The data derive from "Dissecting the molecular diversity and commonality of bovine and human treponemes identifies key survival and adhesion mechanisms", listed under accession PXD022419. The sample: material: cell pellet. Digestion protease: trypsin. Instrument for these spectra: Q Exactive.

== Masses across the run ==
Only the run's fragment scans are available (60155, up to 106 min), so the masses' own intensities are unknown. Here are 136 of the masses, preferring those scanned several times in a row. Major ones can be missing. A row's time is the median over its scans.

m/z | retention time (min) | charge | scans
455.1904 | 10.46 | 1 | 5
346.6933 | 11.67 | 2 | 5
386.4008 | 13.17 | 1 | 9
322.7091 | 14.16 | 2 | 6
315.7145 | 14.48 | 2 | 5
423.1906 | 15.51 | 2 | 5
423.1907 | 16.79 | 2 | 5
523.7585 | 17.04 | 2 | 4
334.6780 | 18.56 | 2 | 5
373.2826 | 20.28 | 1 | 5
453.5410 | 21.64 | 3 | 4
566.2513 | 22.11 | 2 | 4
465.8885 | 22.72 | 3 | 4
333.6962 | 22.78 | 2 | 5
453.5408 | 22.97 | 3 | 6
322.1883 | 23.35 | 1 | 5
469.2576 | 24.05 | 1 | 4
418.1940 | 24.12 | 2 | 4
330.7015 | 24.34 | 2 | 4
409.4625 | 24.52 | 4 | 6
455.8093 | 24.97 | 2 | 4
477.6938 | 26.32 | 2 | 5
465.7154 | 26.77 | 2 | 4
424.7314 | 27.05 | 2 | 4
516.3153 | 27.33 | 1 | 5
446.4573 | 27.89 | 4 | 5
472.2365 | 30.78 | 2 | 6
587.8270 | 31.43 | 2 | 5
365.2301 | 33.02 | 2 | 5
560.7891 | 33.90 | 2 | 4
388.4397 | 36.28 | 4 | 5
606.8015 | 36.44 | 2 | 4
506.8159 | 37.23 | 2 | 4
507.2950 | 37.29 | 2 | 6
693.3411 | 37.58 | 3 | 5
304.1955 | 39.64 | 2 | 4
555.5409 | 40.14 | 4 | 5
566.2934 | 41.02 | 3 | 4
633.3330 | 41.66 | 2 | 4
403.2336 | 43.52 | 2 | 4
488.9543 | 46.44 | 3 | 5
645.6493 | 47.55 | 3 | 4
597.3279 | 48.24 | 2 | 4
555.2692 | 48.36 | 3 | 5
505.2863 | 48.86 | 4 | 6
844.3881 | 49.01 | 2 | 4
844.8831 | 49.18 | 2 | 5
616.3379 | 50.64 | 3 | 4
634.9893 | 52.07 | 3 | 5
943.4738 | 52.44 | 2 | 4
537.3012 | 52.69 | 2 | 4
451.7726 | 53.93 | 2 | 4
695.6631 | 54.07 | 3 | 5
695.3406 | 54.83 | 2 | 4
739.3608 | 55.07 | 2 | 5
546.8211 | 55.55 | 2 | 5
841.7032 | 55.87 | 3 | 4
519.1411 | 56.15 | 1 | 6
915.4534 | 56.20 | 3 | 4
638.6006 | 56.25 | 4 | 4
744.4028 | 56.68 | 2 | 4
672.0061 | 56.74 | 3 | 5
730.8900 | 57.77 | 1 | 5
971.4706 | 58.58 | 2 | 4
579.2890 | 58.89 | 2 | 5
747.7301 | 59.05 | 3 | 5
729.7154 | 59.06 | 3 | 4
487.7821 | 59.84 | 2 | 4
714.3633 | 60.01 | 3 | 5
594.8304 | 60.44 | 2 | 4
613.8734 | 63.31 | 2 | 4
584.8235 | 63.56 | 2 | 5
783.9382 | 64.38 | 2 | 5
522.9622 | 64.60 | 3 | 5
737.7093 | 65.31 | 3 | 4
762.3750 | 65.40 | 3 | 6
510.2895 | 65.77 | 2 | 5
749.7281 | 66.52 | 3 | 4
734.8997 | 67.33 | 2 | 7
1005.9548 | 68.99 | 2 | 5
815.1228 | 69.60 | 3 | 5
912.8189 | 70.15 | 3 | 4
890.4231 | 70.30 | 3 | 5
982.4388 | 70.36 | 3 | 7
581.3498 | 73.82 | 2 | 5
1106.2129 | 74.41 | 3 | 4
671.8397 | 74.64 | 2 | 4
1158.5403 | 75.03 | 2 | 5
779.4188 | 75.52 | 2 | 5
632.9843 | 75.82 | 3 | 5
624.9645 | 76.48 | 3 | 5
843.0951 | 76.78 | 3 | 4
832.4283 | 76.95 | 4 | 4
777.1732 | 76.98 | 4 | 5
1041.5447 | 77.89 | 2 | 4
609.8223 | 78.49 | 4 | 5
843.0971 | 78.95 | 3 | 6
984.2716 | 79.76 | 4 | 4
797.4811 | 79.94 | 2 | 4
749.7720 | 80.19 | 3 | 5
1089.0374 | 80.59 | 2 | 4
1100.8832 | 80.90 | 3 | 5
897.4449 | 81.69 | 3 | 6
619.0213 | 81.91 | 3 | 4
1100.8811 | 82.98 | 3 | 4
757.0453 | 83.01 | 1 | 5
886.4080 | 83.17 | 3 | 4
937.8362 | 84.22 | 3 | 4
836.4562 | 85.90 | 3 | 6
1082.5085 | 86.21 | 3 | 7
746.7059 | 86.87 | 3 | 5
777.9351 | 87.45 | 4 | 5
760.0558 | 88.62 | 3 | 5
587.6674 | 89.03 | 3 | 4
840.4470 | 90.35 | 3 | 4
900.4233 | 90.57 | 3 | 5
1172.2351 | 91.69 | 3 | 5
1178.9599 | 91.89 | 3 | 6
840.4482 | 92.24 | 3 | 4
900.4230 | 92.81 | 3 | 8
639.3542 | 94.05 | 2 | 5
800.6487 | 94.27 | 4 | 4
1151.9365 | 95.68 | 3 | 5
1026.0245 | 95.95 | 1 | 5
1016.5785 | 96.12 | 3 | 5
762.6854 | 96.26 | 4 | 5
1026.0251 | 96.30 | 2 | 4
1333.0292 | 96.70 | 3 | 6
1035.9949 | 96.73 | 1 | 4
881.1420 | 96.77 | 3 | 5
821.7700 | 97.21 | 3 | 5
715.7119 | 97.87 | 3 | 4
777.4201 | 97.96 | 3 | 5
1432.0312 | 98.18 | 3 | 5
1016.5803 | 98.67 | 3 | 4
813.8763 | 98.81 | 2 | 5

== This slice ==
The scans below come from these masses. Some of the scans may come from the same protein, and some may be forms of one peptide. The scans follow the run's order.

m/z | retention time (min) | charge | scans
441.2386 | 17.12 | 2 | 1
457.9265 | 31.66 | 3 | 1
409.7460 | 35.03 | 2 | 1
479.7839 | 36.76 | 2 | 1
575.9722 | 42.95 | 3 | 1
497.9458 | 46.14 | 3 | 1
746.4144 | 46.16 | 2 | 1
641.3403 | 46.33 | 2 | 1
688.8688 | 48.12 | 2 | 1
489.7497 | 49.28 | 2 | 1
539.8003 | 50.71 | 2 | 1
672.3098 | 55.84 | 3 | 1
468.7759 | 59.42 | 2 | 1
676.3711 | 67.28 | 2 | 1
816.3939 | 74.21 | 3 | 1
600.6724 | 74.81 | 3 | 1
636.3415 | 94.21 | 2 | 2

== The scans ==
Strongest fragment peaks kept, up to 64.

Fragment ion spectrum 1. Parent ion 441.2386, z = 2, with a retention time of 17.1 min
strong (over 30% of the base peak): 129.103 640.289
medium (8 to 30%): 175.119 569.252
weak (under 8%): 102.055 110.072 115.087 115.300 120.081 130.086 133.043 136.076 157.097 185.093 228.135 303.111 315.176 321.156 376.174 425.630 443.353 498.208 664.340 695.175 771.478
Putative peptide: LKAAC(cam)YR
Estimated confidence: moderate, 80%
Source protein: Citrate lyase acyl carrier protein (citD, A0A0B7GXZ5, Treponema phagedenis), if the peptide is right
Marked peaks: 640.289 y5; 569.252 y4; 175.119 y1; 133.043 C(cam) immonium; 136.076 Y immonium; 321.156 y2-17; 303.111 AAC(cam) internal; 498.208 y3

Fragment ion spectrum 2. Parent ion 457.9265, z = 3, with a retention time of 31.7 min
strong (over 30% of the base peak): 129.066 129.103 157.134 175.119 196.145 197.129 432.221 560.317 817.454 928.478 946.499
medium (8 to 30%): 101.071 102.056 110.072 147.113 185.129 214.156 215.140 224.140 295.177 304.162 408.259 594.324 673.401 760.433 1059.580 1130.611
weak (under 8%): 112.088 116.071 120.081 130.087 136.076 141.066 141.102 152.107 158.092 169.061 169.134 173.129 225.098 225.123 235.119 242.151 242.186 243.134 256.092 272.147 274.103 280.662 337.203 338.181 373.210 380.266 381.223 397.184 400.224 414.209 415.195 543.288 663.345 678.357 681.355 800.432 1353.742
Putative peptide: QIAIEGSLKQER
Estimated confidence: very high, 99%
Source protein: Single-stranded DNA-binding protein (ssb, A0A5C0R971, Treponema phagedenis)
Marked peaks: 946.499 y8; 157.134 IA-28 internal; 817.454 y7; 560.317 y4; 928.478 y8-18; 432.221 y3; 175.119 y1; 214.156 a2; 760.433 y6; 295.177 b3-18; 185.129 IA internal; 673.401 y5; 224.140 b2-18; 1130.611 y10; 215.140 IE-28 internal; 102.056 E immonium; 408.259 b4-18; 1059.580 y9; 304.162 y2; 101.071 a1; 594.324 b6-18; 280.662 y4^2; 415.195 y3-17; 243.134 IE internal; 274.103 EGS internal; 112.088 R-17 immonium; 158.092 y1-17; 225.123 b2-17; 543.288 y4-17; 256.092 EGS-18 internal; 400.224 y7-18^2; 800.432 y7-17; 681.355 b7-18; 242.151 b2; 337.203 y5^2; 414.209 y3-18; 272.147 y4-17^2; 242.186 LK internal

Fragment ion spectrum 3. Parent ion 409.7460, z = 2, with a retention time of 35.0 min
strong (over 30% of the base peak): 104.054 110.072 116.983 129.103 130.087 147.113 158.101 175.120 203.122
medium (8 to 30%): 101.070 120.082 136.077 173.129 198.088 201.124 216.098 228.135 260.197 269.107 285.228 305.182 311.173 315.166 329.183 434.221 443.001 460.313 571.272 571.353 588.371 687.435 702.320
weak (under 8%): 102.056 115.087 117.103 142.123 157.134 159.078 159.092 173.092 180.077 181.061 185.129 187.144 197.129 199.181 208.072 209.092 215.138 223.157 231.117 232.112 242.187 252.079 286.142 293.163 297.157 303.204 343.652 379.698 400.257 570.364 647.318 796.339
Putative peptide: MVQSLLK
Estimated confidence: high, 90%
Source protein: HD domain-containing protein (FUT82_15730, A0A0B7H226, Treponema phagedenis)
Marked peaks: 203.122 a2; 104.054 M immonium; 129.103 y1-18; 147.113 y1; 130.087 y1-17; 260.197 y2; 311.173 QSL-18 internal; 329.183 QSL internal; 460.313 y4; 588.371 y5; 687.435 y6; 101.070 Q immonium; 315.166 VQS internal; 570.364 y5-18; 231.117 b2; 297.157 VQS-18 internal; 242.187 y2-18

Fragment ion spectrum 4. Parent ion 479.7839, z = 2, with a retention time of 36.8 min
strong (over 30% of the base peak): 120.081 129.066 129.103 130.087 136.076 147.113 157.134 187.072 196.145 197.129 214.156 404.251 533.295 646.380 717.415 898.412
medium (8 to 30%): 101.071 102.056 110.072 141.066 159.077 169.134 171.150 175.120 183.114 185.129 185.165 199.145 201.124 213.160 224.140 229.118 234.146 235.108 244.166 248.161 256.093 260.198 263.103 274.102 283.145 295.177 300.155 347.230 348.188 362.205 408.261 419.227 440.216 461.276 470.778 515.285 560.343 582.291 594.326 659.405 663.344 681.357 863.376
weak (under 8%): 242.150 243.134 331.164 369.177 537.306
Against scan 2, the neutral mass is about 413.20 Da lighter. Shared peaks include scan 2's b2. Moved by the same mass: scan 2's y4 to 147.113 (y1 here), y5 to 260.198 (y2 here), y6 to 347.230 (y3 here), y7 to 404.251 (y4 here), y8 to 533.295 (y5 here).
Putative peptide: QIAIEGSLK
Estimated confidence: very high, 99%
Source protein: Single-stranded DNA-binding protein (ssb, A0A5C0R971, Treponema phagedenis)
Marked peaks: 129.103 y1-18; 533.295 y5; 717.415 y7; 147.113 y1; 214.156 a2; 130.087 y1-17; 404.251 y4; 646.380 y6; 515.285 y5-18; 260.198 y2; 224.140 b2-18; 295.177 b3-18; 300.155 IEG internal; 681.357 b7-18; 274.102 EGS internal; 256.093 EGS-18 internal; 347.230 y3; 408.261 b4-18; 594.326 b6-18; 101.071 a1; 102.056 E immonium; 470.778 precursor-18^2; 242.150 b2; 537.306 b5-18

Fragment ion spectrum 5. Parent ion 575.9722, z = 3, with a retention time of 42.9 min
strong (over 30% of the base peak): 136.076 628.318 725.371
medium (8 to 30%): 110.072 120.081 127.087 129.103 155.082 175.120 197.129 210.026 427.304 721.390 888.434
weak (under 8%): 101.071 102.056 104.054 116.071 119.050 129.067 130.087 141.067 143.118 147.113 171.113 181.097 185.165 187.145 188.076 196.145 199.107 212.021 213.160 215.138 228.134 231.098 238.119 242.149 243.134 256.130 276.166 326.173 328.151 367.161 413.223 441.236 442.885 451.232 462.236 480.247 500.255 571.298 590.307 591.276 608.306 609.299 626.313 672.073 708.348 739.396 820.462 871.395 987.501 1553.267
Putative peptide: QLGPTELVYPGASHTR
Estimated confidence: very high, 99%
Source protein: HD domain-containing protein (FUT82_15730, A0A0B7H226, Treponema phagedenis)
Marked peaks: 725.371 y7; 136.076 Y immonium; 628.318 y6; 888.434 y8; 175.120 y1; 155.082 GP internal; 721.390 b7-18; 110.072 H immonium; 127.087 GP-28 internal; 608.306 b6-18; 238.119 GPT-18 internal; 101.071 a1; 185.165 LV-28 internal; 256.130 GPT internal; 480.247 b5-17; 328.151 PTE internal; 708.348 y7-17; 626.313 b6; 739.396 b7; 276.166 y2; 987.501 y9; 571.298 y5; 231.098 TE internal; 129.067 GA internal; 500.255 y4; 102.056 E immonium; 609.299 b6-17; 171.113 LG internal; 181.097 PT-18 internal; 143.118 LG-28 internal; 820.462 b8-18; 215.138 EL-28 internal; 213.160 LV internal; 871.395 y8-17; 413.223 y3; 199.107 PT internal; 441.236 PTEL internal; 242.149 b2; 243.134 EL internal

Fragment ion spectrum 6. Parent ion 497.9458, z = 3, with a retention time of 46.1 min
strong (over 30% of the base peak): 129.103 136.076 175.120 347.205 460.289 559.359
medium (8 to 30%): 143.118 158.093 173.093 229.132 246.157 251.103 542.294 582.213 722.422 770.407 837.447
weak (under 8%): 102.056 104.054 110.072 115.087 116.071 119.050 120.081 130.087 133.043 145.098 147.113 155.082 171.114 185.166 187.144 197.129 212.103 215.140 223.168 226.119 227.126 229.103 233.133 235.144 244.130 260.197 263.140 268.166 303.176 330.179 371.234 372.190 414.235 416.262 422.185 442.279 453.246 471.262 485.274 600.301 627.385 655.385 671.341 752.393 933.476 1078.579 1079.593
Putative peptide: VADKGAIDYVLTAR
Estimated confidence: very high, 99%
Source protein: Citrate lyase acyl carrier protein (citD, A0A0B7GXZ5, Treponema phagedenis)
Marked peaks: 460.289 y4; 136.076 Y immonium; 347.205 y3; 175.120 y1; 559.359 y5; 770.407 b8; 722.422 y6; 542.294 b6; 158.093 y1-17; 229.132 y2-17; 246.157 y2; 143.118 a2; 173.093 TA internal; 837.447 y7; 330.179 y3-17; 187.144 LT-28 internal; 244.130 DK internal; 442.279 y4-18; 372.190 ADKG internal; 171.114 b2; 933.476 b9; 227.126 b5-18^2; 197.129 LT-18 internal; 471.262 b5; 655.385 b7; 453.246 b5-18; 145.098 TA-28 internal; 215.140 LT internal; 414.235 b4; 263.140 b6-17^2; 627.385 a7; 155.082 TA-18 internal; 752.393 b8-18

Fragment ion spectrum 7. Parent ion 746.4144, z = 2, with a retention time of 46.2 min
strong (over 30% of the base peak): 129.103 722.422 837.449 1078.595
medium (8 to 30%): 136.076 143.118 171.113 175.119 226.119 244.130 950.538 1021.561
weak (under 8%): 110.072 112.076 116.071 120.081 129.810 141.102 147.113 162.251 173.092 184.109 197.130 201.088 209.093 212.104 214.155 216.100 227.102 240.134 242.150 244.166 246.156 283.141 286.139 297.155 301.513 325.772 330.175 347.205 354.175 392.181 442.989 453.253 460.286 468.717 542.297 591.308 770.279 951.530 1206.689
Same neutral mass as scan 6, in a different charge state and at about the same time. Shared peaks include scan 6's b2, b6, y1, y2, y3, y4, y6 and y7.
Putative peptide: VADKGAIDYVLTAR
Estimated confidence: very high, 99%
Source protein: Citrate lyase acyl carrier protein (citD, A0A0B7GXZ5, Treponema phagedenis)
Marked peaks: 1078.595 y10; 722.422 y6; 837.449 y7; 1021.561 y9; 950.538 y8; 175.119 y1; 244.130 DK internal; 143.118 a2; 171.113 b2; 136.076 Y immonium; 1206.689 y11; 173.092 TA internal; 542.297 b6; 460.286 y4; 453.253 b5-18; 246.156 y2; 347.205 y3; 330.175 y3-17; 392.181 IDY internal; 242.150 GAI internal; 286.139 b3

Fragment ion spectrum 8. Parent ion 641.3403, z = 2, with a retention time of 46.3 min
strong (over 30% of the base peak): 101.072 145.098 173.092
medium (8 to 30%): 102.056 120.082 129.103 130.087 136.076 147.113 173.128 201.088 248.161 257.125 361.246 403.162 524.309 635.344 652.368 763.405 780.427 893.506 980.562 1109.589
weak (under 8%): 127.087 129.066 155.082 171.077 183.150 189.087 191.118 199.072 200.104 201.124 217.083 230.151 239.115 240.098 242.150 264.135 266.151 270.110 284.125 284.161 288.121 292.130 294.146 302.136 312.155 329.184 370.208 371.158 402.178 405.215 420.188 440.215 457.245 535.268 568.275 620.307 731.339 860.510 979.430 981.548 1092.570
Putative peptide: TAESLQQYLTK
Estimated confidence: very high, 99%
Source protein: Single-stranded DNA-binding protein (ssb, A0A5C0R971, Treponema phagedenis)
Marked peaks: 145.098 a2; 173.092 b2; 101.072 Q immonium; 248.161 y2; 524.309 y4; 129.103 y1-18; 763.405 y6-17; 102.056 E immonium; 147.113 y1; 780.427 y6; 1109.589 y9; 136.076 Y immonium; 361.246 y3; 257.125 QQ internal; 893.506 y7; 652.368 y5; 201.088 AE internal; 130.087 y1-17; 173.128 SL-28 internal; 635.344 y5-17; 199.072 ES-18 internal; 302.136 b3; 242.150 LQ internal; 155.082 b2-18; 405.215 QYL internal; 217.083 ES internal; 292.130 QY internal; 457.245 SLQQ internal; 371.158 b4-18; 370.208 LQQ internal; 420.188 QQY internal; 230.151 y2-18; 201.124 SL internal; 284.125 b3-18; 329.184 SLQ internal; 270.110 AES-18 internal; 288.121 AES internal; 264.135 QY-28 internal; 189.087 ES-28 internal

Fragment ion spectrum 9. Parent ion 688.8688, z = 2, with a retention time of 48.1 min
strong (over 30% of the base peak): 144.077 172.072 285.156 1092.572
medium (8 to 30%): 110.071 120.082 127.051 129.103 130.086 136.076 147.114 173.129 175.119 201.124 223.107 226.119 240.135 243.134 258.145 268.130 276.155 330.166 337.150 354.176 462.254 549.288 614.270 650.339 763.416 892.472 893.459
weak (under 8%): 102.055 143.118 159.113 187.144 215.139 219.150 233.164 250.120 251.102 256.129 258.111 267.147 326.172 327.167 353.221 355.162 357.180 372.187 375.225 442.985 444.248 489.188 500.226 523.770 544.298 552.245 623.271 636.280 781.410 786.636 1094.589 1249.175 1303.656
Putative peptide: NGISIELTSSVEK
Estimated confidence: very high, 99%
Source protein: Citrate lyase acyl carrier protein (citD, A0A0B7GXZ5, Treponema phagedenis)
Marked peaks: 172.072 b2; 285.156 b3; 1092.572 y10; 144.077 a2; 129.103 y1-18; 650.339 y6; 549.288 y5; 892.472 y8; 173.129 IS-28 internal; 258.145 y2-18; 763.416 y7; 201.124 IS internal; 147.114 y1; 268.130 b3-17; 276.155 y2; 330.166 SIE internal; 462.254 y4; 354.176 b4-18; 243.134 IE internal; 130.086 y1-17; 215.139 LT internal; 355.162 b4-17; 375.225 y3; 102.055 E immonium; 372.187 b4; 267.147 b3-18; 444.248 y4-18; 187.144 LT-28 internal

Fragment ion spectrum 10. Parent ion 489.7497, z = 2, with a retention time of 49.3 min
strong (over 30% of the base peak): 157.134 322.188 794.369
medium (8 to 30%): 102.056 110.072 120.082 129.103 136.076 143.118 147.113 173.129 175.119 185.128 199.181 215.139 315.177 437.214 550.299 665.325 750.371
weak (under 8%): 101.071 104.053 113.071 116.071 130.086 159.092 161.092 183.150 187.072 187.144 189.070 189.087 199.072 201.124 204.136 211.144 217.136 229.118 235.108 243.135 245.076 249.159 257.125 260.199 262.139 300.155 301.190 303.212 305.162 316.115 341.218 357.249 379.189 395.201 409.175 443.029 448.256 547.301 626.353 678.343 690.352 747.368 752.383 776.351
Putative peptide: ALEDLDFR
Estimated confidence: very high, 99%
Source protein: HD domain-containing protein (FUT82_15730, A0A0B7H226, Treponema phagedenis)
Marked peaks: 322.188 y2; 157.134 a2; 794.369 y6; 175.119 y1; 120.082 F immonium; 550.299 y4; 665.325 y5; 185.128 b2; 215.139 LE-28 internal; 102.056 E immonium; 437.214 y3; 201.124 DL-28 internal; 305.162 y2-17; 243.135 LE internal; 245.076 ED internal; 776.351 y6-18; 229.118 DL internal

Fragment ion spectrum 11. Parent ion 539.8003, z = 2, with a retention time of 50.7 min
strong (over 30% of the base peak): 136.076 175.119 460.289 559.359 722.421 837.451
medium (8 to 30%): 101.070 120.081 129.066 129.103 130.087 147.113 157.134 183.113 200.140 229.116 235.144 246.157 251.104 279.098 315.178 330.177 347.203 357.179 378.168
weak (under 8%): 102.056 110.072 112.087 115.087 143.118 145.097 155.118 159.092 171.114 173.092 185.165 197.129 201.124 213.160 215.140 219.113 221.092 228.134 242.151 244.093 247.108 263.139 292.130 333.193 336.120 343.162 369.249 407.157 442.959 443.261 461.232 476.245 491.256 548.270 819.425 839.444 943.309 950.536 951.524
Compared with scan 7, this peptide measures about 413.23 Da lighter. The peaks in common include scan 7's y1, y2, y3, y4, y6, y7 and y8. Moved by the same mass: scan 7's b6 to 129.066 (b2 here).
Putative peptide: GAIDYVLTAR
Estimated confidence: very high, 99%
Source protein: Citrate lyase acyl carrier protein (citD, A0A0B7GXZ5, Treponema phagedenis)
Marked peaks: 837.451 y7; 722.421 y6; 460.289 y4; 559.359 y5; 136.076 Y immonium; 175.119 y1; 101.070 a2; 279.098 DY internal; 129.066 b2; 347.203 y3; 251.104 DY-28 internal; 378.168 DYV internal; 330.177 y3-17; 357.179 b4; 246.157 y2; 235.144 YV-28 internal; 263.139 YV internal; 242.151 b3; 197.129 LT-18 internal; 443.261 y4-17; 950.536 y8; 173.092 TA internal; 112.087 R-17 immonium; 213.160 VL internal; 491.256 IDYV internal; 215.140 LT internal; 145.097 TA-28 internal; 185.165 VL-28 internal

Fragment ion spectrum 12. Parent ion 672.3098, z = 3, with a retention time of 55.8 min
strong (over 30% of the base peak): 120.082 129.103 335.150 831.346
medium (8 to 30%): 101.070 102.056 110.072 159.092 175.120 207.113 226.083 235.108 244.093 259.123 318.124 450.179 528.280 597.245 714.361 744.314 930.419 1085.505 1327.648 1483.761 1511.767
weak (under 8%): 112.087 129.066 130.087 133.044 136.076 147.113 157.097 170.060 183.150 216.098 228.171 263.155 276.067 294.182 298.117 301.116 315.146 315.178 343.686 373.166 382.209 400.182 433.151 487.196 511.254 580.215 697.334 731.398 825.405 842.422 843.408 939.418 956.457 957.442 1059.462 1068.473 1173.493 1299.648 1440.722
Putative peptide: KVGNEWQNEVSFFDC(cam)R
Estimated confidence: very high, 99%
Source protein: Single-stranded DNA-binding protein (ssb, A0A5C0R971, Treponema phagedenis)
Marked peaks: 335.150 y2; 831.346 y6; 120.082 F immonium; 129.103 VG-28 internal; 597.245 y4; 930.419 y7; 159.092 W immonium; 744.314 y5; 207.113 SF-28 internal; 102.056 E immonium; 318.124 y2-17; 226.083 NE-18 internal; 1085.505 b9; 450.179 y3; 244.093 NE internal; 175.120 y1; 714.361 b6; 101.070 Q immonium; 528.280 b5; 235.108 SF internal; 842.422 b7; 1173.493 y9; 301.116 GNE internal; 1068.473 b9-17; 956.457 b8; 133.044 C(cam) immonium; 433.151 y3-17; 276.067 DC(cam) internal; 580.215 y4-17; 511.254 b5-17; 487.196 GNEW internal; 400.182 VGNE internal; 697.334 b6-17; 1059.462 y8; 157.097 VG internal; 382.209 b4-17; 315.146 WQ internal; 216.098 NE-28 internal; 228.171 b2; 112.087 R-17 immonium

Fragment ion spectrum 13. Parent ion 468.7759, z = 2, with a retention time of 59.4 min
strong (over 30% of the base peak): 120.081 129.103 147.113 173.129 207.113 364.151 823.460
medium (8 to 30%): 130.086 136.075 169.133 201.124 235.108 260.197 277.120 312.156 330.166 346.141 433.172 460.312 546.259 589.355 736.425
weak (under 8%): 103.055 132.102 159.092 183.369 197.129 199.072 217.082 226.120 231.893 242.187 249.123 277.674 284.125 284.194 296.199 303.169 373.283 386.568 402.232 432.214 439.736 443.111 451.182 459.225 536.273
Putative peptide: ISFESLLK
Estimated confidence: very high, 99%
Source protein: HD domain-containing protein (FUT82_15730, A0A0B7H226, Treponema phagedenis)
Marked peaks: 120.081 F immonium; 823.460 y7; 129.103 y1-18; 173.129 a2; 147.113 y1; 207.113 SF-28 internal; 364.151 SFE internal; 235.108 SF internal; 260.197 y2; 201.124 b2; 130.086 y1-17; 460.312 y4; 589.355 y5; 277.120 FE internal; 346.141 SFE-18 internal; 736.425 y6; 546.259 b5-18; 330.166 ESL internal; 312.156 ESL-18 internal; 249.123 FE-28 internal; 451.182 SFES internal; 199.072 ES-18 internal; 459.225 b4-18; 217.082 ES internal; 373.283 y3; 242.187 y2-18

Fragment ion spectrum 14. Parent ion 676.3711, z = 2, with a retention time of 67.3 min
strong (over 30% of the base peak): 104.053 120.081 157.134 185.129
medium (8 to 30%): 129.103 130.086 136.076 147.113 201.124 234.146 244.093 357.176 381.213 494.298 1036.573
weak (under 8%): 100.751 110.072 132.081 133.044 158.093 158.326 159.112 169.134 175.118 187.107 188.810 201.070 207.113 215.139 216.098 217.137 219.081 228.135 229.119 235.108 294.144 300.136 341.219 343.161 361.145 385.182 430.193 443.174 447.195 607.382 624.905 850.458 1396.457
Putative peptide: AIMSVENILFSK
Estimated confidence: very high, 99%
Source protein: HD domain-containing protein (FUT82_15730, A0A0B7H226, Treponema phagedenis)
Marked peaks: 157.134 a2; 185.129 b2; 120.081 F immonium; 104.053 M immonium; 381.213 y3; 234.146 y2; 129.103 y1-18; 147.113 y1; 1036.573 y9; 130.086 y1-17; 201.124 VE-28 internal; 494.298 y4; 357.176 ENI internal; 244.093 EN internal; 229.119 VE internal; 430.193 SVEN internal; 159.112 SV-28 internal; 228.135 NI internal; 219.081 MS internal; 235.108 FS internal; 207.113 FS-28 internal; 201.070 MS-18 internal; 343.161 VEN internal; 341.219 NIL internal; 187.107 SV internal; 607.382 y5; 216.098 EN-28 internal

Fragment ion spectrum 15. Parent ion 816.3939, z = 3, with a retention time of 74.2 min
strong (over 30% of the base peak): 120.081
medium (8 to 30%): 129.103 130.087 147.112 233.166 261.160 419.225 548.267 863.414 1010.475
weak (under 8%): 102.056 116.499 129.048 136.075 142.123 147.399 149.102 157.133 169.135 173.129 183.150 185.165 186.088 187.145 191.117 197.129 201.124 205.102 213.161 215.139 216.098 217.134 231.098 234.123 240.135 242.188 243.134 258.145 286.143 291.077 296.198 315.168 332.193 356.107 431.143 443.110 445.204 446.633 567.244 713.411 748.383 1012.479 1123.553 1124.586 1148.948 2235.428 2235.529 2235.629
Putative peptide: FIEEDGSITNFALFDSIESGQK
Estimated confidence: high, 90%
Source protein: Uncharacterized protein (FUT82_08440, A0A0B7GVY3, Treponema phagedenis)
Marked peaks: 120.081 F immonium; 233.166 a2; 419.225 y4; 129.103 y1-18; 548.267 y5; 1010.475 y9; 147.112 y1; 863.414 y8; 261.160 b2; 130.087 y1-17; 748.383 y7; 332.193 y3; 216.098 TN internal; 201.124 SI internal; 258.145 y2-17; 215.139 IT internal; 243.134 IE internal; 315.168 y3-17; 186.088 GQ internal; 102.056 E immonium; 1123.553 y10; 197.129 IT-18 internal; 173.129 SI-28 internal; 431.143 EEDG internal; 187.145 IT-28 internal

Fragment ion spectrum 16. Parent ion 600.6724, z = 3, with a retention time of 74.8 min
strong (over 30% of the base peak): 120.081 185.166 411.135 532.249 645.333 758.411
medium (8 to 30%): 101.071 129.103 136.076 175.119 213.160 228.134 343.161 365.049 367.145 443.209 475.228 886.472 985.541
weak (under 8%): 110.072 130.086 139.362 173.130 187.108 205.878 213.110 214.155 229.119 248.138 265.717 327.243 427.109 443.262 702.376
Putative peptide: VIIDVQFVQLLGGNER
Estimated confidence: very high, 99%
Source protein: Single-stranded DNA-binding protein (ssb, A0A5C0R971, Treponema phagedenis)
Marked peaks: 532.249 y5; 120.081 F immonium; 185.166 a2; 645.333 y6; 758.411 y7; 886.472 y8; 213.160 b2; 101.071 Q immonium; 175.119 y1; 343.161 DVQ internal; 228.134 VQ internal; 985.541 y9; 475.228 y4; 229.119 ID internal

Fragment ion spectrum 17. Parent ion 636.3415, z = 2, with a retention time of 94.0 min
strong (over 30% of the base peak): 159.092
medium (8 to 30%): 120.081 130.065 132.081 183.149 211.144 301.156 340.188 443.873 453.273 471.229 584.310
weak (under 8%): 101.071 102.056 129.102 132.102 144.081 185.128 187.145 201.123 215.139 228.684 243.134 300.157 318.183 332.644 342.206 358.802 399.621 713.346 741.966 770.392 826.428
Putative peptide: LPLEMLEQWI
Estimated confidence: very high, 99%
Source protein: HD domain-containing protein (FUT82_15730, A0A0B7H226, Treponema phagedenis)
Marked peaks: 159.092 W immonium; 340.188 PLE internal; 584.310 b5; 471.229 PLEM internal; 183.149 a2; 211.144 b2; 453.273 b4; 826.428 b7; 243.134 LE internal; 101.071 Q immonium; 318.183 y2; 132.102 y1; 102.056 E immonium; 215.139 LE-28 internal

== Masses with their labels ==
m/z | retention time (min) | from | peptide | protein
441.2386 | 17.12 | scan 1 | LKAAC(cam)YR (uncertain) | citD, if the peptide is right
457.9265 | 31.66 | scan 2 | QIAIEGSLKQER | ssb
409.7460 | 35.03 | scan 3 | MVQSLLK | HD domain-containing protein (A0A0B7H226)
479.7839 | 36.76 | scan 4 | QIAIEGSLK | ssb
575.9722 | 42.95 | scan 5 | QLGPTELVYPGASHTR | HD domain-containing protein (A0A0B7H226)
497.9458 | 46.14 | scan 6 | VADKGAIDYVLTAR | citD
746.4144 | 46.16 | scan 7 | VADKGAIDYVLTAR | citD
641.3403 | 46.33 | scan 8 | TAESLQQYLTK | ssb
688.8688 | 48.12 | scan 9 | NGISIELTSSVEK | citD
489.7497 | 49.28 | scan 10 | ALEDLDFR | HD domain-containing protein (A0A0B7H226)
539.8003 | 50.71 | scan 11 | GAIDYVLTAR | citD
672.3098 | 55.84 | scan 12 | KVGNEWQNEVSFFDC(cam)R | ssb
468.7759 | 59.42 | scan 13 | ISFESLLK | HD domain-containing protein (A0A0B7H226)
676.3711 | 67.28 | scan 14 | AIMSVENILFSK | HD domain-containing protein (A0A0B7H226)
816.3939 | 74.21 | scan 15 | FIEEDGSITNFALFDSIESGQK | Uncharacterized protein (A0A0B7GVY3)
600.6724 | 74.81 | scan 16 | VIIDVQFVQLLGGNER | ssb
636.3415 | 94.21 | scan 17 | LPLEMLEQWI | HD domain-containing protein (A0A0B7H226)

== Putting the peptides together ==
- Scans 2, 4, 8, 12 and 16: 5 peptides of Single-stranded DNA-binding protein (ssb, A0A5C0R971, Treponema phagedenis). These scans cover residues 40-55, 60-70, 73-84 and 95-110 of its 132 residues.
- Scans 3, 5, 10, 13, 14 and 17: 6 peptides of HD domain-containing protein (FUT82_15730, A0A0B7H226, Treponema phagedenis). These scans cover residues 50-65, 79-85, 223-234, 321-328, 360-367 and 410-419 of its 419 residues.
- Scans 6, 7, 9 and 11: 3 peptides of Citrate lyase acyl carrier protein (citD, A0A0B7GXZ5, Treponema phagedenis). These scans cover residues 26-38 and 64-77 of its 95 residues. Scan 1 may belong here too.